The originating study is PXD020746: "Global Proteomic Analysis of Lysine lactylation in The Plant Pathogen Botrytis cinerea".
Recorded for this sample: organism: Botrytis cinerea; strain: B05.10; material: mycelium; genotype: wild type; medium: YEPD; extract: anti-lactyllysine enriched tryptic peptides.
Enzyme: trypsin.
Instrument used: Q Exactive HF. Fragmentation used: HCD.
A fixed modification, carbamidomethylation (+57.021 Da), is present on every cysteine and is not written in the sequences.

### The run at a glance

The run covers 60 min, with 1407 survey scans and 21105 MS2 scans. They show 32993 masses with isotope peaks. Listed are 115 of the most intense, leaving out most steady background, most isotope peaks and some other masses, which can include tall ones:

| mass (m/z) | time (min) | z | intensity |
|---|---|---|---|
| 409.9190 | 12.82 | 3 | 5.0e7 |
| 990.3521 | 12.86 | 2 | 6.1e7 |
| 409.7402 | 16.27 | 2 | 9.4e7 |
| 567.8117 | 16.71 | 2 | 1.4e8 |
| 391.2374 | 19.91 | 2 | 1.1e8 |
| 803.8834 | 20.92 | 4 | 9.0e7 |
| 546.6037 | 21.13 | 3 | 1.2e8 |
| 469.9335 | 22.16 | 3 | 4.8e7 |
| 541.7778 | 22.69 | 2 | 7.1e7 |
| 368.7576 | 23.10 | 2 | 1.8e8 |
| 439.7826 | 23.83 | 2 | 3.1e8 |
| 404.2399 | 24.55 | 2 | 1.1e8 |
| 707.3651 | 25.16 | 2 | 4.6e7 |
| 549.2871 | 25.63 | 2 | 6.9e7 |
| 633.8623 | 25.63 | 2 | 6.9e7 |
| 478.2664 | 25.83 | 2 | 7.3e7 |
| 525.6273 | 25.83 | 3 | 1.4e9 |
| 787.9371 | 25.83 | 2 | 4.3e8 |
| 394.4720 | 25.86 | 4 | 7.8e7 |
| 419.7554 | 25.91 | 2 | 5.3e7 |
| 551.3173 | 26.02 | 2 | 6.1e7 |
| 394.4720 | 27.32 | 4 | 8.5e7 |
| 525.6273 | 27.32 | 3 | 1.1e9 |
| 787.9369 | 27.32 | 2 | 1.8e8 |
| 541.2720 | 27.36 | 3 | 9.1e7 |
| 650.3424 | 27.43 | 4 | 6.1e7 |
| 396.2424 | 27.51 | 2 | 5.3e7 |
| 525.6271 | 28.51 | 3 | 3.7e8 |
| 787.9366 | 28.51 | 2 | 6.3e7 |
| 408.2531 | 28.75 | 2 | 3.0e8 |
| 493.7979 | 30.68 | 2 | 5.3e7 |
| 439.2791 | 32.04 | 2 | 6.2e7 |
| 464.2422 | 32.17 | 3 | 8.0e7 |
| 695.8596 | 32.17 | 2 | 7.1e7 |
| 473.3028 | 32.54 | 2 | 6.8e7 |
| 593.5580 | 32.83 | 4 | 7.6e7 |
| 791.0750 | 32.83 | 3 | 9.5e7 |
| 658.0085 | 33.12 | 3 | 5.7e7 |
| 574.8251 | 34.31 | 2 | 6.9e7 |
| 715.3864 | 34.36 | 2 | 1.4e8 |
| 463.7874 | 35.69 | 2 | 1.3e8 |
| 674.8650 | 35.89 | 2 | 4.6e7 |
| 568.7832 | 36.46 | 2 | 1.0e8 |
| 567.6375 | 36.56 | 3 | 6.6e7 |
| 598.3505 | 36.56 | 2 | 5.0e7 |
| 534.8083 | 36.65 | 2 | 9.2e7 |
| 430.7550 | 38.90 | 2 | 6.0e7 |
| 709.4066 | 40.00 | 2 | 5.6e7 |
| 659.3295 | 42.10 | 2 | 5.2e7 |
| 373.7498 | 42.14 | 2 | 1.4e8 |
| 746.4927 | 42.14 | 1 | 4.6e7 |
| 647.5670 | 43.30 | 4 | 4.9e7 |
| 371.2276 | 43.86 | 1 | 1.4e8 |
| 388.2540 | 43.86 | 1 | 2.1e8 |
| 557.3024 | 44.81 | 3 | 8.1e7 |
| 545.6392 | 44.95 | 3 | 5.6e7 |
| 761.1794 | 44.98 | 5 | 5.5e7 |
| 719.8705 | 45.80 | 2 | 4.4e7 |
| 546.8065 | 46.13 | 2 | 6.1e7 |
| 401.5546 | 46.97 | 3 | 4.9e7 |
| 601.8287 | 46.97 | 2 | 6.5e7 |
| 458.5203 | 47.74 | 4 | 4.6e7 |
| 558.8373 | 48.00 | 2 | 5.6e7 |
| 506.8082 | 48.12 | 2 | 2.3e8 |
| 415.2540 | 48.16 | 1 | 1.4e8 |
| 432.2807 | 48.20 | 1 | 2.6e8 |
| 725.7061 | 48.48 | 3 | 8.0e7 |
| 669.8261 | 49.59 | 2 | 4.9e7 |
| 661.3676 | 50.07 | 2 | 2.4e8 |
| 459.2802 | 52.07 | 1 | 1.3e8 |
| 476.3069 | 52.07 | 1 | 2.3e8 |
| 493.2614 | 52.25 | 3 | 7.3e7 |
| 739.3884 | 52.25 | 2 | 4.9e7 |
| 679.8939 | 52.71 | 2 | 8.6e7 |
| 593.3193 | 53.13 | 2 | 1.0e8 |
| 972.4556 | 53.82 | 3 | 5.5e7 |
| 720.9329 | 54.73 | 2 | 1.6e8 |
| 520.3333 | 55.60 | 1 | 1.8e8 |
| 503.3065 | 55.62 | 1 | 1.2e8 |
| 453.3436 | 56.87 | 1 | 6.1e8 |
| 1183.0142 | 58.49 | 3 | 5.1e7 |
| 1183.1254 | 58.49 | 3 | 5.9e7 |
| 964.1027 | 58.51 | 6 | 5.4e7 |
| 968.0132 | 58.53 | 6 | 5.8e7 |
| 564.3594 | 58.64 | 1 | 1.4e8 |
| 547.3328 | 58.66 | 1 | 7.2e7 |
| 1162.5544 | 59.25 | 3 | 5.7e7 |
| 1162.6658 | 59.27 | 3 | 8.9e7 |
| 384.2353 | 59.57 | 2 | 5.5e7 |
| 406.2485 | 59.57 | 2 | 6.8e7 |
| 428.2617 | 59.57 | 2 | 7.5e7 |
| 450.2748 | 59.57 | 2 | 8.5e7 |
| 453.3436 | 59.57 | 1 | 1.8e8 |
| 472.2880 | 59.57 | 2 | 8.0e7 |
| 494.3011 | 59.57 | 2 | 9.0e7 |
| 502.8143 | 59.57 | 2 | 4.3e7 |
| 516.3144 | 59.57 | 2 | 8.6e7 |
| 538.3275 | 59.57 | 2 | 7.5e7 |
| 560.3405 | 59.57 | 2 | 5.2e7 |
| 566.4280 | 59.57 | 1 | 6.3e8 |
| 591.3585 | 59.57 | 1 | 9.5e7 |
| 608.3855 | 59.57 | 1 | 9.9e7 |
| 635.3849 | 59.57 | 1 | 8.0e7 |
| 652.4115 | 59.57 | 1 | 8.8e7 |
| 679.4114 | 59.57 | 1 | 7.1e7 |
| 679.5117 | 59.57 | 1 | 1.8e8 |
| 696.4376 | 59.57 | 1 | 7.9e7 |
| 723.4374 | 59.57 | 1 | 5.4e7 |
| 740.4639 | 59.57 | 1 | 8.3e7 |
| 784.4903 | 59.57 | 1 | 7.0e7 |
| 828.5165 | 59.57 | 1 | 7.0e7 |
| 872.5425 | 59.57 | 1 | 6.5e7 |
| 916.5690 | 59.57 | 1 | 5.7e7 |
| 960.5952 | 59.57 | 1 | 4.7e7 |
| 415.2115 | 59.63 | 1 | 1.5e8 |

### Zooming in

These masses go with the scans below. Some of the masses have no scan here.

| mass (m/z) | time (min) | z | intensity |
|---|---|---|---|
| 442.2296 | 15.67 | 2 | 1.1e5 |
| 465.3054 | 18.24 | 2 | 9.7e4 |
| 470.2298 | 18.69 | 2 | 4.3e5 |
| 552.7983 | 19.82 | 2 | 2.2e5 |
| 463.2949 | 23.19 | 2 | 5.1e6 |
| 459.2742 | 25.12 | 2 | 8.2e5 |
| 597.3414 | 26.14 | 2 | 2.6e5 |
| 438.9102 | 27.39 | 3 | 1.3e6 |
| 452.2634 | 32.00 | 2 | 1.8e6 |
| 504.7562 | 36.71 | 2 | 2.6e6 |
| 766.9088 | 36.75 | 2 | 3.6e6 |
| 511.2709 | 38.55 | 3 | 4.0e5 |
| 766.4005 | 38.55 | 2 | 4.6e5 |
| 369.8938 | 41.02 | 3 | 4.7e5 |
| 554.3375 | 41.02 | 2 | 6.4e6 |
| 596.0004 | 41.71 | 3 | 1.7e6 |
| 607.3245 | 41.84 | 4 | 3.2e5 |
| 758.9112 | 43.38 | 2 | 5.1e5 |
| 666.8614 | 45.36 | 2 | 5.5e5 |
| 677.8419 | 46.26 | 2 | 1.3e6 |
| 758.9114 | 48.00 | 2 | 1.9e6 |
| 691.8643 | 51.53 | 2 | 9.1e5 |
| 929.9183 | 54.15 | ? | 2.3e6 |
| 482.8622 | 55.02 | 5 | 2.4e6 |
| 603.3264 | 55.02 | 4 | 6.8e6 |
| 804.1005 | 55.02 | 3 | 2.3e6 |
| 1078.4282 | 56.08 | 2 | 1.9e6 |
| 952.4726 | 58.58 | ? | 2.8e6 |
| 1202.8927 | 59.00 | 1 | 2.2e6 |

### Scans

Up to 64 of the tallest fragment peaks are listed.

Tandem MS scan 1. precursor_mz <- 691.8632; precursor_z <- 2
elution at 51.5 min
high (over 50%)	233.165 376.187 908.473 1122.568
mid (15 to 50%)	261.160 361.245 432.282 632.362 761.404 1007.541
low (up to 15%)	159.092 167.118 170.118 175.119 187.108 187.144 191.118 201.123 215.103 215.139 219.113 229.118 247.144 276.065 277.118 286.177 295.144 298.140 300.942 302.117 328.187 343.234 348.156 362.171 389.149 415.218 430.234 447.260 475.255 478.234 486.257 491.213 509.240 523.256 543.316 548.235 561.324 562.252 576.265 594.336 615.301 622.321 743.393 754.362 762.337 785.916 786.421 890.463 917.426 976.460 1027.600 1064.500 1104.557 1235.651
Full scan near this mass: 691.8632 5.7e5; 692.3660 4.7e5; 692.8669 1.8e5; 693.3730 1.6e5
Sequence: FIDVFEAEAK(hib)K, 65%; FIDVFEAEAKK(hib), 25%
Assignments, assuming the first:
  187.11 int. DV-CO
  201.12 int. ID-CO
  215.10 int. DV
  229.12 int. ID
  233.17 a2
  247.14 int. VF
  261.16 b2
  277.12 int. FE
  286.18 int. AK(hib)
  328.19 int. IDV
  343.23 y2-H2O
  348.16 int. FEA
  361.25 y2
  362.17 int. DVF
  376.19 b3
  415.22 int. EAK(hib)
  432.28 y3
  447.26 a4
  475.26 b4
  486.26 int. AEAK(hib)
  491.21 int. DVFE
  543.32 y4-H2O
  561.32 y4
  622.32 b5
  632.36 y5
  743.39 y6-H2O
  761.40 y6
  890.46 y7-H2O
  908.47 y7
  1007.54 y8
  1104.56 y9-H2O
  1122.57 y9
  1235.65 y10

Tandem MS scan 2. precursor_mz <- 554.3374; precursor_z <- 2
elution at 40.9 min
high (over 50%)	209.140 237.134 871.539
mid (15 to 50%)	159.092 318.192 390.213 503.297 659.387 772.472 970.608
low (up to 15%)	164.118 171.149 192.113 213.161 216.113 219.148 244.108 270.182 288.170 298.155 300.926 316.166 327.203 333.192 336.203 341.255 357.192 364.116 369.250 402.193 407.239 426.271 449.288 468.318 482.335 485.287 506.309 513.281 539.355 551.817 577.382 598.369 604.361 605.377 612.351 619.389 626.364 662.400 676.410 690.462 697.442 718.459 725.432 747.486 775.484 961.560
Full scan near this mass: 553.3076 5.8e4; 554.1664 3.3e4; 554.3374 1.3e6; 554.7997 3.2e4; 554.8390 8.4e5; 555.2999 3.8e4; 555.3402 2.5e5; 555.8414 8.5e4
Sequence: HVVLGVIGWK, 99%
Assignments:
  159.09 immonium W
  209.14 a2
  213.16 int. VL
  216.11 int. GW-CO
  237.13 b2
  244.11 int. GW
  270.18 int. VLG
  316.17 y2-NH3
  318.19 b3-H2O
  327.20 int. GVIG
  333.19 y2
  336.20 b3
  357.19 int. IGW
  369.25 int. VVLG
  390.21 y3
  449.29 b4
  485.29 y4-H2O
  503.30 y4
  506.31 b5
  577.38 a6
  605.38 b6
  659.39 y6
  690.46 a7
  718.46 b7
  747.49 a8
  772.47 y7
  775.48 b8
  871.54 y8
  961.56 b9
  970.61 y9

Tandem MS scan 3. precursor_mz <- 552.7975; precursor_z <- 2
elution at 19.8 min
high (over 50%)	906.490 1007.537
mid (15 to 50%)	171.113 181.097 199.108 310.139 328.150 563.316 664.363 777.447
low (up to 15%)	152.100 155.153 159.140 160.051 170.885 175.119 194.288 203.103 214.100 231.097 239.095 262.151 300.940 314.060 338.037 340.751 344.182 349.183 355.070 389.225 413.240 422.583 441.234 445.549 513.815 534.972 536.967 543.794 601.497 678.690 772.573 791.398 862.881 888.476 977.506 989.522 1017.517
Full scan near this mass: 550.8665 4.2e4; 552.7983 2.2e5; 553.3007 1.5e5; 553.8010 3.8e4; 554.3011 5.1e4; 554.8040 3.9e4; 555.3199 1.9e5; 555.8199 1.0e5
Sequence: PTELTK(hib)SSR, 90%
Assignments:
  171.11 a2
  175.12 y1
  181.10 b2-H2O
  199.11 b2
  203.10 int. TE-CO
  231.10 int. TE
  262.15 y2
  310.14 b3-H2O
  328.15 b3
  344.18 int. TEL
  349.18 y3
  389.23 y6²⁺
  413.24 a4
  441.23 b4
  543.79 prec-H2O²⁺
  563.32 y4
  664.36 y5
  777.45 y6
  888.48 y7-H2O
  906.49 y7
  989.52 y8-H2O
  1007.54 y8

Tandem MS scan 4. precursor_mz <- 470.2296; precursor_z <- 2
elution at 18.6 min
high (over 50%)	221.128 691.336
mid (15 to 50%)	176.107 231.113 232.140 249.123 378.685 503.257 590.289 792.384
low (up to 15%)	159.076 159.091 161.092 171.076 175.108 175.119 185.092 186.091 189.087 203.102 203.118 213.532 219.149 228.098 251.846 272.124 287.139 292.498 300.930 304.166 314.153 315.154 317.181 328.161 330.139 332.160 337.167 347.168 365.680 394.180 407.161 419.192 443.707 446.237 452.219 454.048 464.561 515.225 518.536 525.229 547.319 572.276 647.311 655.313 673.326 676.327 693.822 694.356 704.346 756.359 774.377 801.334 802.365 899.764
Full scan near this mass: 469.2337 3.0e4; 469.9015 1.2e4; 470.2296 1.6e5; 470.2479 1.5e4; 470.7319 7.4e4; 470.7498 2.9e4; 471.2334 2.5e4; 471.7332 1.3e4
Sequence: FTTSGVDGR, 99%
Assignments:
  161.09 int. TS-CO
  171.08 int. TS-H2O
  175.11 int. TT-CO
  175.12 y1
  185.09 int. TT-H2O
  189.09 int. TS
  203.10 int. TT
  221.13 a2
  231.11 b2-H2O
  232.14 y2
  249.12 b2
  272.12 int. GVD
  287.14 y6-NH3²⁺
  330.14 y3-NH3
  332.16 b3-H2O
  337.17 y7-H2O²⁺
  347.17 y3
  419.19 b4-H2O
  446.24 y4
  503.26 y5
  572.28 y6-H2O
  590.29 y6
  673.33 y7-H2O
  691.34 y7
  774.38 y8-H2O
  792.38 y8

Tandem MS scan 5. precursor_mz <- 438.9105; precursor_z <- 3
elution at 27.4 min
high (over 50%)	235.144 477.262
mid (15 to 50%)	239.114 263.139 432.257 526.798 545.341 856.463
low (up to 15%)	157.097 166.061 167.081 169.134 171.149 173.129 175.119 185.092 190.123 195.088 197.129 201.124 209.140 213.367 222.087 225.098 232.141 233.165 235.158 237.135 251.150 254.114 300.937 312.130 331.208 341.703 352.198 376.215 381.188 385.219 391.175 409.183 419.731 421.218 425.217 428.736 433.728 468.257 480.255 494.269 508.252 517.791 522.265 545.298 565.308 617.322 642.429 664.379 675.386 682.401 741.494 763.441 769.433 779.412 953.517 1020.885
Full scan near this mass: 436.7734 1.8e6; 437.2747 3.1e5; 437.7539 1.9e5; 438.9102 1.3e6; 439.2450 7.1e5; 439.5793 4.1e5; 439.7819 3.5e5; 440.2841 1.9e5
Sequence: YVVPSSHITVGR, 99%
Assignments:
  157.10 int. VG
  167.08 int. PS-H2O
  169.13 int. VP-CO
  173.13 int. TV-CO
  175.12 y1
  185.09 int. PS
  197.13 int. VP
  201.12 int. TV
  225.10 int. SH
  232.14 y2
  235.14 a2
  251.15 int. HI
  263.14 b2
  312.13 int. SSH
  331.21 y3
  341.70 y6²⁺
  352.20 int. HIT
  376.22 y7-H2O²⁺
  385.22 y7²⁺
  409.18 int. PSSH
  419.73 y8-H2O²⁺
  425.22 int. SSHI
  428.74 y8²⁺
  432.26 y4
  468.26 y9-H2O²⁺
  477.26 y9²⁺
  517.79 y10-H2O²⁺
  522.27 int. PSSHI
  526.80 y10²⁺
  545.34 y5
  682.40 y6
  769.43 y7
  856.46 y8
  953.52 y9

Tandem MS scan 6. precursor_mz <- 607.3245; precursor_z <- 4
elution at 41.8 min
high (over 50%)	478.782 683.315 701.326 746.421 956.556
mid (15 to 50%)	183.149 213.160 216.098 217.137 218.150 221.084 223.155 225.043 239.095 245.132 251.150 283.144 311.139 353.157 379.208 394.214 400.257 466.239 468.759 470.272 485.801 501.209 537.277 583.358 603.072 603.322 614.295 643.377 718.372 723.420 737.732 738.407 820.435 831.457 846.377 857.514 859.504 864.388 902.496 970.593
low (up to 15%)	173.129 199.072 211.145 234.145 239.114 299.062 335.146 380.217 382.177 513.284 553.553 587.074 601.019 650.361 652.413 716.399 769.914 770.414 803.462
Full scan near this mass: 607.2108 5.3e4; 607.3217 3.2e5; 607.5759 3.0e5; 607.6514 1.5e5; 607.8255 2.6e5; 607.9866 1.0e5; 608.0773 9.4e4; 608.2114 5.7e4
Sequence: SQHIAIHTGIGFLDHM(ox)LHALAK, 90%
Assignments:
  199.07 b2-NH3
  216.10 b2
  218.15 y2
  335.15 b3-H2O
  353.16 b3
  394.21 b7²⁺
  466.24 b4
  468.76 y8²⁺
  537.28 b5
  553.55 y20⁴⁺
  603.07 prec-NH3⁴⁺
  603.32 prec-NH3⁴⁺ 13C
  650.36 b6
  652.41 y6
  737.73 y20³⁺
  769.91 y14²⁺
  770.41 y14²⁺ 13C
  820.44 y15²⁺
Probably mixed in: HSEFISYPIYLHVSK (3+, m/z 607.32): y2 234.15, y4 470.27, b4 501.21, y5 583.36, b5 614.30, b6 701.33, y6 746.42, y7 859.50, b7 864.39, y8 956.56

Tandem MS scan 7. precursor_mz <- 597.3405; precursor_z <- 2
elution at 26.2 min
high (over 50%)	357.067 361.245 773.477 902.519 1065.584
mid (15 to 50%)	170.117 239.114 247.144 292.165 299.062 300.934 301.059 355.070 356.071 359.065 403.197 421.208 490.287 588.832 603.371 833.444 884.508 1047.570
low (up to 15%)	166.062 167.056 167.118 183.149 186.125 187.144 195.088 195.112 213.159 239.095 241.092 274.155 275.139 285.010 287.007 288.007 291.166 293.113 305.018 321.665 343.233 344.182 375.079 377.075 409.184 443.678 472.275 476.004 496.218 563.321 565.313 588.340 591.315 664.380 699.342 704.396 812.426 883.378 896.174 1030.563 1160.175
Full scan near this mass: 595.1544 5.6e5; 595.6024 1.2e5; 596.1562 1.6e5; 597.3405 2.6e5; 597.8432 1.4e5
Sequence: KYEGLLEK(hib)K, 90%
Assignments:
  274.16 b2-H2O
  275.14 b2-NH3
  292.17 b2
  293.11 int. YE
  343.23 y2-H2O
  344.18 int. EK(hib)
  361.25 y2
  403.20 b3-H2O
  421.21 b3
  472.28 y3-H2O
  490.29 y3
  563.32 a5
  588.34 prec-H2O²⁺
  588.83 prec-NH3²⁺
  591.32 b5
  603.37 y4
  704.40 b6
  773.48 y6
  833.44 b7
  884.51 y7-H2O
  902.52 y7
  1047.57 b8
  1065.58 y8

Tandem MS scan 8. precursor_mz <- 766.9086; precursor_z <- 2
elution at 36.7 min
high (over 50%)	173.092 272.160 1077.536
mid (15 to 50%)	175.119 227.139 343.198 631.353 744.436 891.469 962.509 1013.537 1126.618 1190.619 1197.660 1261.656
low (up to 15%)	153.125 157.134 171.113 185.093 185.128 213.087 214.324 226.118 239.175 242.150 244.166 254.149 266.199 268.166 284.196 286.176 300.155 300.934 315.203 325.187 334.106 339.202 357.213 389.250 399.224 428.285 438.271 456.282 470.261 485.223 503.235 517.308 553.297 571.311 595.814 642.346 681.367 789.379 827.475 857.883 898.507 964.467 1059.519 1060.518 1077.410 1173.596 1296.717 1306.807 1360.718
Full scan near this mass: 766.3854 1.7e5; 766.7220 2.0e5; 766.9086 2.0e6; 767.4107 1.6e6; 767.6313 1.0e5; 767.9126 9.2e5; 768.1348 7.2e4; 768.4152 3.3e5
Sequence: TAVALDAM(ox)LNQK(hib)R, 90%
Assignments:
  157.13 int. AL-CO
  171.11 int. AV
  173.09 b2
  175.12 y1
  185.13 int. AL
  242.15 int. AVA
  244.17 a3
  254.15 b3-H2O
  272.16 b3
  284.20 int. VAL
  300.16 int. ALD
  315.20 a4
  325.19 b4-H2O
  334.11 int. DAM(ox)
  343.20 b4
  389.25 y2
  399.22 int. VALD
  428.29 a5
  438.27 b5-H2O
  456.28 b5
  517.31 y3
  553.30 b6-H2O
  571.31 b6
  595.81 y9²⁺
  631.35 y4
  642.35 b7
  744.44 y5
  789.38 b8
  827.48 y6-CH4SO
  891.47 y6
  898.51 y7-CH4SO
  962.51 y7
  1013.54 y8-CH4SO
  1059.52 y8-H2O
  1060.52 y8-NH3
  1077.54 y8
  1126.62 y9-CH4SO
  1173.60 y9-NH3
  1190.62 y9
  1197.66 y10-CH4SO
  1261.66 y10
  1360.72 y11

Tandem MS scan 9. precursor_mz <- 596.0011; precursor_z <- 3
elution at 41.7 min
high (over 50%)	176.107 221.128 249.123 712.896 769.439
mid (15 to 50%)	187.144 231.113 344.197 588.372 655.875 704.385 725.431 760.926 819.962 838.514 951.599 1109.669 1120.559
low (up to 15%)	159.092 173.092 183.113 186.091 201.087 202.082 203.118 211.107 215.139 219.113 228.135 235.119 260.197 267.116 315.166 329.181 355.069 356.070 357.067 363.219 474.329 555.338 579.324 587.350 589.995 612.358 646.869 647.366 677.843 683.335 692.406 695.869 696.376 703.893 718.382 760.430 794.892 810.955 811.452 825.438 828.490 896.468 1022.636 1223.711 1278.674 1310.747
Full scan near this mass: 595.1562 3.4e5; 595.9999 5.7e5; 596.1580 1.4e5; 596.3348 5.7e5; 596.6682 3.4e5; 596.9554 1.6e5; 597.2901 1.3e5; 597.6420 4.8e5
Sequence: FTLNSNSALLHNK(hib)LK, 80%; FTLNSNSALLHNKLK(hib), 10%
Assignments, assuming the first:
  187.14 int. TL-CO
  202.08 int. NS
  215.14 int. TL
  221.13 a2
  228.14 int. LN
  231.11 b2-H2O
  249.12 b2
  260.20 y2
  315.17 int. LNS
  329.18 int. NK(hib)
  344.20 b3-H2O
  363.22 y5²⁺
  474.33 y3
  555.34 y9²⁺
  579.32 int. LHNK(hib)
  588.37 y4
  590.00 prec-H2O³⁺
  612.36 y10²⁺
  646.87 y11-H2O²⁺
  647.37 y11-NH3²⁺
  655.88 y11²⁺
  703.89 y12-H2O²⁺
  704.39 y12-NH3²⁺
  712.90 y12²⁺
  725.43 y5
  760.43 y13-H2O²⁺
  760.93 y13-NH3²⁺
  769.44 y13²⁺
  810.96 y14-H2O²⁺
  811.45 y14-H2O²⁺ 13C
  819.96 y14²⁺
  838.51 y6
  951.60 y7
  1022.64 y8
  1109.67 y9
  1223.71 y10
  1310.75 y11

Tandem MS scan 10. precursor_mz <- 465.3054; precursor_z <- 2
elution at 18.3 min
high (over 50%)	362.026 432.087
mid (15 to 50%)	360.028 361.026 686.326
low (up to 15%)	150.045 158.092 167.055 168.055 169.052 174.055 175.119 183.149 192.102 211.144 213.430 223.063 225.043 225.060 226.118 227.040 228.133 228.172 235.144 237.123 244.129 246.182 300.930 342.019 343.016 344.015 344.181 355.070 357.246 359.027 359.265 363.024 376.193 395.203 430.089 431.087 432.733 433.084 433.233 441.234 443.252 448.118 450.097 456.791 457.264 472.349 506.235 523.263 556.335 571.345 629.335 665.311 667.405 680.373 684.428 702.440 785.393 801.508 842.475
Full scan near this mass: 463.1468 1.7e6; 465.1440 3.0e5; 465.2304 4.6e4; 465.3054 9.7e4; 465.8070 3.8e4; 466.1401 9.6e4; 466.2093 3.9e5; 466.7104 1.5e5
Sequence: KVTEIIVK, 90%
Assignments:
  211.14 b2-NH3
  228.17 b2
  246.18 y2
  359.27 y3
  441.23 b4-NH3
  456.79 prec-NH3²⁺
  472.35 y4
  571.35 b5
  667.41 b6-NH3
  684.43 b6
  702.44 y6
  801.51 y7

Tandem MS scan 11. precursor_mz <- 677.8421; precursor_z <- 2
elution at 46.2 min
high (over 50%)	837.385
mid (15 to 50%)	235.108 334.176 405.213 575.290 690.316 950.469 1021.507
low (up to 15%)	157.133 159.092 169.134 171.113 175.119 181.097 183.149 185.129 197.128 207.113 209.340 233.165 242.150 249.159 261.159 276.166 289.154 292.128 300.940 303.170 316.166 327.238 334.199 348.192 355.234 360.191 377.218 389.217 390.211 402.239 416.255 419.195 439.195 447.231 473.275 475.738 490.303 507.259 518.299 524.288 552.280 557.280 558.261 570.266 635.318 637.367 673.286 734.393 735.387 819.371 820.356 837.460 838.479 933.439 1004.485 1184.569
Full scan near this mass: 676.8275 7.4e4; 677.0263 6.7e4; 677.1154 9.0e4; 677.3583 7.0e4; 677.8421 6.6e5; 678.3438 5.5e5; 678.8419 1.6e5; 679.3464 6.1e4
Sequence: GIYAIFDQGNTR, 99%
Assignments:
  157.13 int. AI-CO
  171.11 b2
  175.12 y1
  185.13 int. AI
  207.11 int. YA-CO
  233.17 int. IF-CO
  235.11 int. YA
  261.16 int. IF
  276.17 y2
  316.17 b3-H2O
  334.18 b3
  348.19 int. IYA
  377.22 a4
  390.21 y3
  405.21 b4
  419.20 y7²⁺
  447.23 y4
  475.74 y8²⁺
  490.30 a5
  518.30 b5
  557.28 y5-H2O
  558.26 y5-NH3
  575.29 y5
  673.29 y6-NH3
  690.32 y6
  819.37 y7-H2O
  820.36 y7-NH3
  837.39 y7
  933.44 y8-NH3
  950.47 y8
  1004.49 y9-NH3
  1021.51 y9
  1184.57 y10

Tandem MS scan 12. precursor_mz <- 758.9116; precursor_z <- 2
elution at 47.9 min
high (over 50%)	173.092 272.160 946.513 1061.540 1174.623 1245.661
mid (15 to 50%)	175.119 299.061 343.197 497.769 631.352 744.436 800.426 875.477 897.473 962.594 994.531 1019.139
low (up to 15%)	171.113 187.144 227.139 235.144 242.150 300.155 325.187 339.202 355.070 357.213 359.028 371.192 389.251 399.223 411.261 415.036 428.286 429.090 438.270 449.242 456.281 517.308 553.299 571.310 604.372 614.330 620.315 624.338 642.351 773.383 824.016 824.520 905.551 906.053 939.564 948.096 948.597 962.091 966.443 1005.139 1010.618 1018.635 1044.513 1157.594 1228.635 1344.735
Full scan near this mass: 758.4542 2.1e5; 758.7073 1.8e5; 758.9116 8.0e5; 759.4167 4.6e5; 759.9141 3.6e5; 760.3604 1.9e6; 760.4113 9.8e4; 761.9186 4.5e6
Relative to scan 8, this peptide measures about 15.99 Da lighter. Recurring here: scan 8's b5, b6, b7, y1, y2, y3, y4 and y5. Shifted by that mass: scan 8's b8 to 773.38, y6 to 875.48, y7 to 946.51, y8 to 1061.54, y9 to 1174.62.
Sequence: TAVALDAMLNQK(hib)R, 90%
Assignments:
  171.11 int. AV
  173.09 b2
  175.12 y1
  242.15 int. AVA
  272.16 b3
  300.16 int. ALD
  325.19 b4-H2O
  343.20 b4
  371.19 int. ALDA
  389.25 y2
  399.22 int. VALD
  428.29 a5
  438.27 b5-H2O
  456.28 b5
  517.31 y3
  553.30 b6-H2O
  571.31 b6
  614.33 y4-NH3
  624.34 b7-H2O
  631.35 y4
  642.35 b7
  744.44 y5
  773.38 b8
  875.48 y6
  946.51 y7
  1044.51 y8-NH3
  1061.54 y8
  1157.59 y9-NH3
  1174.62 y9
  1228.64 y10-NH3
  1245.66 y10
  1344.74 y11

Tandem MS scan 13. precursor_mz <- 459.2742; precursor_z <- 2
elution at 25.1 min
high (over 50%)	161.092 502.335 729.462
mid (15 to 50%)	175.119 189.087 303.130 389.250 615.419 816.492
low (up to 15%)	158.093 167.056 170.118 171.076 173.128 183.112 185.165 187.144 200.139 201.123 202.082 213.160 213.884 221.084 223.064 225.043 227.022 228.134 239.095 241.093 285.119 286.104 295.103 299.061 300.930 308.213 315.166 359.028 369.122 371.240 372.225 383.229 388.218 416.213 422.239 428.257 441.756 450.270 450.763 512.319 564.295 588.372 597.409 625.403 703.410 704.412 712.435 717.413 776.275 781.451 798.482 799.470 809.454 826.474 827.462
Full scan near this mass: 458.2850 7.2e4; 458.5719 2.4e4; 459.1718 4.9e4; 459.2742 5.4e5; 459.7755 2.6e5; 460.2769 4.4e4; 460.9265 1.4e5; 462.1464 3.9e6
Sequence: TSNLLK(hib)R, 85%
Assignments:
  158.09 y1-NH3
  161.09 a2
  171.08 b2-H2O
  175.12 y1
  189.09 b2
  200.14 int. NL-CO
  202.08 int. SN
  228.13 int. NL
  285.12 b3-H2O
  286.10 b3-NH3
  303.13 b3
  308.21 y4²⁺
  315.17 int. SNL
  371.24 y2-H2O
  388.22 a4
  389.25 y2
  416.21 b4
  450.27 prec-H2O²⁺
  450.76 prec-NH3²⁺
  502.34 y3
  597.41 y4-H2O
  615.42 y4
  712.44 y5-NH3
  729.46 y5
  798.48 y6-H2O
  799.47 y6-NH3
  816.49 y6

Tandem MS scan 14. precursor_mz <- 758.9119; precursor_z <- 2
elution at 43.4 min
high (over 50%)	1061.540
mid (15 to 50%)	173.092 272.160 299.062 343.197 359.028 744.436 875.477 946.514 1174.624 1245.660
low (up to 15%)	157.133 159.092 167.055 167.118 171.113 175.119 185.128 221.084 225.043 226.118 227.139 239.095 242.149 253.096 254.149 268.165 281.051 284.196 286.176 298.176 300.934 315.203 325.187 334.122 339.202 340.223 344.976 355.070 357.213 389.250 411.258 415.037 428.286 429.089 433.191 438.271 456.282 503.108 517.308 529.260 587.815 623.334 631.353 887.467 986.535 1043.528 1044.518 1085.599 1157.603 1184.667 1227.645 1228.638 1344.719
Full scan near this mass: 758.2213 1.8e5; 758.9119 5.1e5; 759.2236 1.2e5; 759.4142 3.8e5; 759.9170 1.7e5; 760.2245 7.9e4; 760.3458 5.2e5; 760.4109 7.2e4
The same precursor as scan 12, but 5 min earlier. Recurring here: scan 12's y4, y5, y6, y7, y8, y9, y10 and y11.
Sequence: TAVALDAMLNQK(hib)R, 90%
Assignments:
  157.13 int. AL-CO
  171.11 int. AV
  173.09 b2
  175.12 y1
  185.13 int. AL
  242.15 int. AVA
  254.15 b3-H2O
  272.16 b3
  284.20 int. VAL
  315.20 a4
  325.19 b4-H2O
  343.20 b4
  389.25 y2
  428.29 a5
  438.27 b5-H2O
  456.28 b5
  517.31 y3
  587.82 y9²⁺
  623.33 y10²⁺
  631.35 y4
  744.44 y5
  875.48 y6
  946.51 y7
  1043.53 y8-H2O
  1044.52 y8-NH3
  1061.54 y8
  1157.60 y9-NH3
  1174.62 y9
  1227.65 y10-H2O
  1228.64 y10-NH3
  1245.66 y10
  1344.72 y11

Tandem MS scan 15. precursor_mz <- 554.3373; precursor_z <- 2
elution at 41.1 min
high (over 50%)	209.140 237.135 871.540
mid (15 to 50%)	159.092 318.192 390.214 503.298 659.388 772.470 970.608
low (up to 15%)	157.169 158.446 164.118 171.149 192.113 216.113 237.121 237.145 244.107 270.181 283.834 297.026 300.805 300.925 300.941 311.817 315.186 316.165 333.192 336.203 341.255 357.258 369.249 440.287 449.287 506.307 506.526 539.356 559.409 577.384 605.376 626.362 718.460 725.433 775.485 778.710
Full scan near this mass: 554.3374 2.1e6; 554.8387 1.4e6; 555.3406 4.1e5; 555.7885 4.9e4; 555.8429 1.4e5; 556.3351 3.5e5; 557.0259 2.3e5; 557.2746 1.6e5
The same precursor as scan 2 and at about the same time. Shared peaks include that scan's b8, y2, y3, y4, y6, y7, y8 and y9.
Sequence: HVVLGVIGWK, 99%
Assignments:
  159.09 immonium W
  209.14 a2
  216.11 int. GW-CO
  237.14 b2
  244.11 int. GW
  270.18 int. VLG
  316.17 y2-NH3
  318.19 b3-H2O
  333.19 y2
  336.20 b3
  369.25 int. VVLG
  390.21 y3
  449.29 b4
  503.30 y4
  506.31 b5
  577.38 a6
  605.38 b6
  659.39 y6
  718.46 b7
  772.47 y7
  775.49 b8
  871.54 y8
  970.61 y9

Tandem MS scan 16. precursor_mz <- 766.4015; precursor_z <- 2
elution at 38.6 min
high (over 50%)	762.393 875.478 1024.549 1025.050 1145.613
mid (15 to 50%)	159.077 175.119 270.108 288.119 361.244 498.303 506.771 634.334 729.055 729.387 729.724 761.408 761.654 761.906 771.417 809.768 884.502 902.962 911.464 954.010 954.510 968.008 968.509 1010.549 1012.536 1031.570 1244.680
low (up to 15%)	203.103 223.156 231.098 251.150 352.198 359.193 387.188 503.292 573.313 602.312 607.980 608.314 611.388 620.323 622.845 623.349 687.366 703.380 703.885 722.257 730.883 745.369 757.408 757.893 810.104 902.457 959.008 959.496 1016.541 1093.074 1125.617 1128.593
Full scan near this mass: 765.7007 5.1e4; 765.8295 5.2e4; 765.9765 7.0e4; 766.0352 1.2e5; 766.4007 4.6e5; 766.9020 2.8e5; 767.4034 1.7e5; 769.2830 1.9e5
Sequence: ASEVNFLCIHK(hib)K, 85%
Assignments:
  159.08 b2
  270.11 b3-H2O
  288.12 b3
  359.19 a4
  361.24 y2
  387.19 b4
  498.30 y3
  573.31 y8²⁺
  611.39 y4
  622.85 y9²⁺
  623.35 y9²⁺ 13C
  687.37 y10²⁺
  730.88 y11²⁺
  757.89 prec-NH3²⁺
  771.42 y5
  884.50 y6
  1031.57 y7
  1128.59 y8-NH3
  1145.61 y8
  1244.68 y9

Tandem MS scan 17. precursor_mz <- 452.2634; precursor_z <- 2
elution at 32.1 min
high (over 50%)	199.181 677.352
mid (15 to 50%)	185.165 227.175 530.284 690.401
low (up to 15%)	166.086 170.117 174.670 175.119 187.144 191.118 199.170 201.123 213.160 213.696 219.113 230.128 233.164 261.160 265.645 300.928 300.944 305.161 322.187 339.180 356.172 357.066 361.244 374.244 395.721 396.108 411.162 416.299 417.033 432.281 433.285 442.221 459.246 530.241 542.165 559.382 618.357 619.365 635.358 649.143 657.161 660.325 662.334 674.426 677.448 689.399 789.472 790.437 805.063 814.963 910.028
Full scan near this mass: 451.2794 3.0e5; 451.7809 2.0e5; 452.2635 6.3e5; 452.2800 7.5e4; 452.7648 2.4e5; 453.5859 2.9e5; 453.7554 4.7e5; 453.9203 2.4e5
Sequence: LIFAHFR, 95%
Assignments:
  175.12 y1
  191.12 int. FA-CO
  199.18 a2
  219.11 int. FA
  227.18 b2
  233.16 int. IF-CO
  261.16 int. IF
  265.65 y4²⁺
  305.16 y2-NH3
  322.19 y2
  339.18 y5²⁺
  356.17 int. FAH
  374.24 b3
  395.72 y6²⁺
  442.22 y3-NH3
  459.25 y3
  530.28 y4
  660.33 y5-NH3
  677.35 y5
  790.44 y6

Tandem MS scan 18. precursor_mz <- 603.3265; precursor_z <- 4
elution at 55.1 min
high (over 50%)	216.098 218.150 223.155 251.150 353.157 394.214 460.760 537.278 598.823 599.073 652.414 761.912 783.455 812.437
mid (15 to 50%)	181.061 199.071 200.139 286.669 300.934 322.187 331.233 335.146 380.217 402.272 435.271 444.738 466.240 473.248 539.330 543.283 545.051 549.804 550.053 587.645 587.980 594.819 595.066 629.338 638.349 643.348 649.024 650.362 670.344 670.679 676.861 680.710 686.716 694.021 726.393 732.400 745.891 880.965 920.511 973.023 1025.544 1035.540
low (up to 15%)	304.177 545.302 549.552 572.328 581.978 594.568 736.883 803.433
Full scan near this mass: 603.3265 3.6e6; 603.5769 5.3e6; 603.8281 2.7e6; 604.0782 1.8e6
Relative to scan 6, the neutral mass is about 15.99 Da lighter. The peaks in common include that scan's b2, b3, b4, b5, b6, b7²⁺, y2 and y6. Moved by the same mass, divided by the ion's charge: scan 6's y8²⁺ to 460.76, y14²⁺ to 761.91, y15²⁺ to 812.44, y20³⁺ to 732.40, y20⁴⁺ to 549.55.
Sequence: SQHIAIHTGIGFLDHMLHALAK, 99%
Assignments:
  199.07 b2-NH3
  200.14 y2-H2O
  216.10 b2
  218.15 y2
  223.16 int. HI-CO
  251.15 int. HI
  322.19 int. HIA
  331.23 y3
  335.15 b3-H2O
  353.16 b3
  394.21 b7²⁺
  402.27 y4
  435.27 int. HIAI
  444.74 b8²⁺
  460.76 y8²⁺
  466.24 b4
  473.25 b9²⁺
  537.28 b5
  539.33 y5
  543.28 b15³⁺
  549.55 y20⁴⁺
  549.80 y20⁴⁺ 13C
  550.05 y20⁴⁺ 13C2
  587.65 y16³⁺
  587.98 y16³⁺ 13C
  598.82 prec-H2O⁴⁺
  599.07 prec-NH3⁴⁺
  649.02 y18³⁺
  650.36 b6
  652.41 y6
  670.34 b18³⁺
  670.68 b18³⁺ 13C
  676.86 y12²⁺
  686.72 y19³⁺
  694.02 b19³⁺
  732.40 y20³⁺
  736.88 b14-H2O²⁺
  745.89 b14²⁺
  761.91 y14²⁺
  783.46 y7
  803.43 y15-H2O²⁺
  812.44 y15²⁺
  880.97 y16²⁺
  920.51 y8
  973.02 y18²⁺
  1035.54 y9

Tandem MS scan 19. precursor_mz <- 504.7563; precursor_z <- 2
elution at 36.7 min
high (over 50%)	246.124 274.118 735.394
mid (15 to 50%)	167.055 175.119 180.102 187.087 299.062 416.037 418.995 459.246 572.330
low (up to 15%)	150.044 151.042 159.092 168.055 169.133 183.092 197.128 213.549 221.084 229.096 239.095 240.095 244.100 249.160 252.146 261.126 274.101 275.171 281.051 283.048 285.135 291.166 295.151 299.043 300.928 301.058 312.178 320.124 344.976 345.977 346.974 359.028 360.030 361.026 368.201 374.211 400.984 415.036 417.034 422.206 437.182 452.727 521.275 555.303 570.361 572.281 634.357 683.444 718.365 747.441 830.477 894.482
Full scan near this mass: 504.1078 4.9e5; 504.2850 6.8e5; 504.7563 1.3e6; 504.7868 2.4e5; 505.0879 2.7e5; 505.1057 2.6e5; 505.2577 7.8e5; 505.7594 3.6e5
Sequence: SWYLFHR, 99%
Assignments:
  159.09 immonium W
  175.12 y1
  246.12 a2
  274.12 b2
  285.14 int. FH
  295.15 y2-NH3
  312.18 y2
  368.20 y5²⁺
  437.18 b3
  452.73 y6-NH3²⁺
  459.25 y3
  555.30 y4-NH3
  572.33 y4
  718.37 y5-NH3
  735.39 y5

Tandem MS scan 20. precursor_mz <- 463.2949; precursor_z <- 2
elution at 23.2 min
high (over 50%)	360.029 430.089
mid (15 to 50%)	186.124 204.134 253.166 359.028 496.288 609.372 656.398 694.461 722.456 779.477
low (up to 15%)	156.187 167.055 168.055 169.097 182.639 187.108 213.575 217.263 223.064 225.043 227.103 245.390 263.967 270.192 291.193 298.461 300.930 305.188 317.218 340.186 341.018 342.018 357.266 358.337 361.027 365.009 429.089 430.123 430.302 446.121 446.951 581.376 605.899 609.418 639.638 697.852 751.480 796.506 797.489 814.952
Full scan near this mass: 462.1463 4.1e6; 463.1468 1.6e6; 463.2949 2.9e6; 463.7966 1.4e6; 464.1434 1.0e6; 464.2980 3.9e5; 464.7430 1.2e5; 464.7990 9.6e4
Sequence: LRPELLGK, 98%
Assignments:
  186.12 y2-H2O
  187.11 y2-NH3
  204.13 y2
  253.17 b2-NH3
  270.19 b2
  305.19 b5²⁺
  317.22 y3
  340.19 int. PEL
  430.30 y4
  496.29 b4
  581.38 a5
  609.37 b5
  656.40 y6
  694.46 a6
  722.46 b6
  751.48 a7
  779.48 b7

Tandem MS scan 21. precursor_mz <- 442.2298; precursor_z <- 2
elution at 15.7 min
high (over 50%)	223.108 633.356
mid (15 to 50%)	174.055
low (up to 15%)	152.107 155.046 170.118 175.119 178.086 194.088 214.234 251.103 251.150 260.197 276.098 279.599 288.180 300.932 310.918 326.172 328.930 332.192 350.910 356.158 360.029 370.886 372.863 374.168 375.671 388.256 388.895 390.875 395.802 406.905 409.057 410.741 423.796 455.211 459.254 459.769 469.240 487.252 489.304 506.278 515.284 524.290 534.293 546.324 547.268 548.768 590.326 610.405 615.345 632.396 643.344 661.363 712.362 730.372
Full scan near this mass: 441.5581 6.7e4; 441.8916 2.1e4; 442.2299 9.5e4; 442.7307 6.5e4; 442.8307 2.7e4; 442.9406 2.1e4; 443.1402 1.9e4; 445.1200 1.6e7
Sequence: SYSGTGALK, 99%
Assignments:
  223.11 a2
  251.10 b2
  260.20 y2
  388.26 y4
  489.30 y5
  546.32 y6
  615.35 y7-H2O
  633.36 y7

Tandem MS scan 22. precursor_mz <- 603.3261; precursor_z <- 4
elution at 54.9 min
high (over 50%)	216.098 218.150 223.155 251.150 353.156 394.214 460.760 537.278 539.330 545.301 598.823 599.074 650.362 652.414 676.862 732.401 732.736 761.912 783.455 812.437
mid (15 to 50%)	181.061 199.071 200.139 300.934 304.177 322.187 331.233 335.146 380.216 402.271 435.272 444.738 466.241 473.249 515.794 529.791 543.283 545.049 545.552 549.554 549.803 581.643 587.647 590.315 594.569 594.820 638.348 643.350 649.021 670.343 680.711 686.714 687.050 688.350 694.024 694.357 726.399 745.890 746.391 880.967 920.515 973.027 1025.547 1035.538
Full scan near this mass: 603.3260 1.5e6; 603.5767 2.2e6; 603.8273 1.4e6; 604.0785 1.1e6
The same precursor as scan 18 and at about the same time. Shared peaks include that scan's y15²⁺, y16²⁺, y16³⁺, y18²⁺, y18³⁺, y19³⁺, y20³⁺ and y20⁴⁺.
Sequence: SQHIAIHTGIGFLDHMLHALAK, 99%
Assignments:
  199.07 b2-NH3
  200.14 y2-H2O
  216.10 b2
  218.15 y2
  223.16 int. HI-CO
  251.15 int. HI
  322.19 int. HIA
  331.23 y3
  335.15 b3-H2O
  353.16 b3
  394.21 b7²⁺
  402.27 y4
  435.27 int. HIAI
  444.74 b8²⁺
  460.76 y8²⁺
  466.24 b4
  473.25 b9²⁺
  529.79 b10²⁺
  537.28 b5
  539.33 y5
  543.28 b15³⁺
  549.55 y20⁴⁺
  549.80 y20⁴⁺ 13C
  587.65 y16³⁺
  598.82 prec-H2O⁴⁺
  599.07 prec-NH3⁴⁺
  649.02 y18³⁺
  650.36 b6
  652.41 y6
  670.34 b18³⁺
  676.86 y12²⁺
  686.71 y19³⁺
  687.05 y19³⁺ 13C
  694.02 b19³⁺
  694.36 b19³⁺ 13C
  732.40 y20³⁺
  732.74 y20³⁺ 13C
  745.89 b14²⁺
  746.39 b14²⁺ 13C
  761.91 y14²⁺
  783.46 y7
  812.44 y15²⁺
  880.97 y16²⁺
  920.52 y8
  973.03 y18²⁺
  1035.54 y9

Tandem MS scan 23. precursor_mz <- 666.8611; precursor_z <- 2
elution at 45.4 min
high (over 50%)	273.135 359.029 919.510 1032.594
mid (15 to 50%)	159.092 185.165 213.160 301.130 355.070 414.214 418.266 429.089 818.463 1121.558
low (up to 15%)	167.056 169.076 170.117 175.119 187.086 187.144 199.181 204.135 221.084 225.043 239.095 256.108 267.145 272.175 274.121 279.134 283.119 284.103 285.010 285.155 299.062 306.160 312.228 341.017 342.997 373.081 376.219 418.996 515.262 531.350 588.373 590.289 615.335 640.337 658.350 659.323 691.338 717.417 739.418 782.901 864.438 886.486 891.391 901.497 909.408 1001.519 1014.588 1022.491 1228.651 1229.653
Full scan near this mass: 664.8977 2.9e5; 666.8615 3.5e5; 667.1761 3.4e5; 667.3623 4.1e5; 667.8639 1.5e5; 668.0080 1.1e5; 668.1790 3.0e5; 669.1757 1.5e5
Sequence: NWLTTEGLK(hib)GK, 90%
Assignments:
  159.09 immonium W
  204.14 y2
  273.14 a2
  283.12 b2-H2O
  284.10 b2-NH3
  301.13 b2
  414.21 b3
  418.27 y3
  515.26 b4
  531.35 y4
  588.37 y5
  658.35 prec-NH3²⁺
  717.42 y6
  818.46 y7
  901.50 y8-H2O
  919.51 y8
  1014.59 y9-H2O
  1032.59 y9

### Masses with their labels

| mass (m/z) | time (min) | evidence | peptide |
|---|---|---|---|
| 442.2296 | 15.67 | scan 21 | SYSGTGALK |
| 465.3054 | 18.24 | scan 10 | KVTEIIVK |
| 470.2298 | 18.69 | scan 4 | FTTSGVDGR |
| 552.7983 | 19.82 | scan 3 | PTELTK(hib)SSR |
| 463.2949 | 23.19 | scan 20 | LRPELLGK |
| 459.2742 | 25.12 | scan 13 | TSNLLK(hib)R |
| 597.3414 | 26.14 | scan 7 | KYEGLLEK(hib)K |
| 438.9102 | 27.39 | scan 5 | YVVPSSHITVGR |
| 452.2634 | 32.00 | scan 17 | LIFAHFR |
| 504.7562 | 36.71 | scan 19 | SWYLFHR |
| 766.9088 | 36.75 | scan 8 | TAVALDAM(ox)LNQK(hib)R |
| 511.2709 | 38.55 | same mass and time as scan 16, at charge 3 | ASEVNFLCIHK(hib)K |
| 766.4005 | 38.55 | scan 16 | ASEVNFLCIHK(hib)K |
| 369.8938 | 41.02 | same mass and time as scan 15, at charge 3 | HVVLGVIGWK |
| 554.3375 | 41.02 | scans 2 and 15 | HVVLGVIGWK |
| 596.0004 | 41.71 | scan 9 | FTLNSNSALLHNK(hib)LK (site uncertain) |
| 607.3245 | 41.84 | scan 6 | SQHIAIHTGIGFLDHM(ox)LHALAK |
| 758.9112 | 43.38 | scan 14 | TAVALDAMLNQK(hib)R |
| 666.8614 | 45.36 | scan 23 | NWLTTEGLK(hib)GK |
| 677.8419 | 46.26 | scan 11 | GIYAIFDQGNTR |
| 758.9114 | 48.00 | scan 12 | TAVALDAMLNQK(hib)R |
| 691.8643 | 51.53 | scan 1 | FIDVFEAEAK(hib)K (site uncertain) |
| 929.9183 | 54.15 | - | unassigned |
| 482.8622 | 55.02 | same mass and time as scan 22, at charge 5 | SQHIAIHTGIGFLDHMLHALAK |
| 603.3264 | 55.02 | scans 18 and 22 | SQHIAIHTGIGFLDHMLHALAK |
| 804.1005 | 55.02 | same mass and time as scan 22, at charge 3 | SQHIAIHTGIGFLDHMLHALAK |
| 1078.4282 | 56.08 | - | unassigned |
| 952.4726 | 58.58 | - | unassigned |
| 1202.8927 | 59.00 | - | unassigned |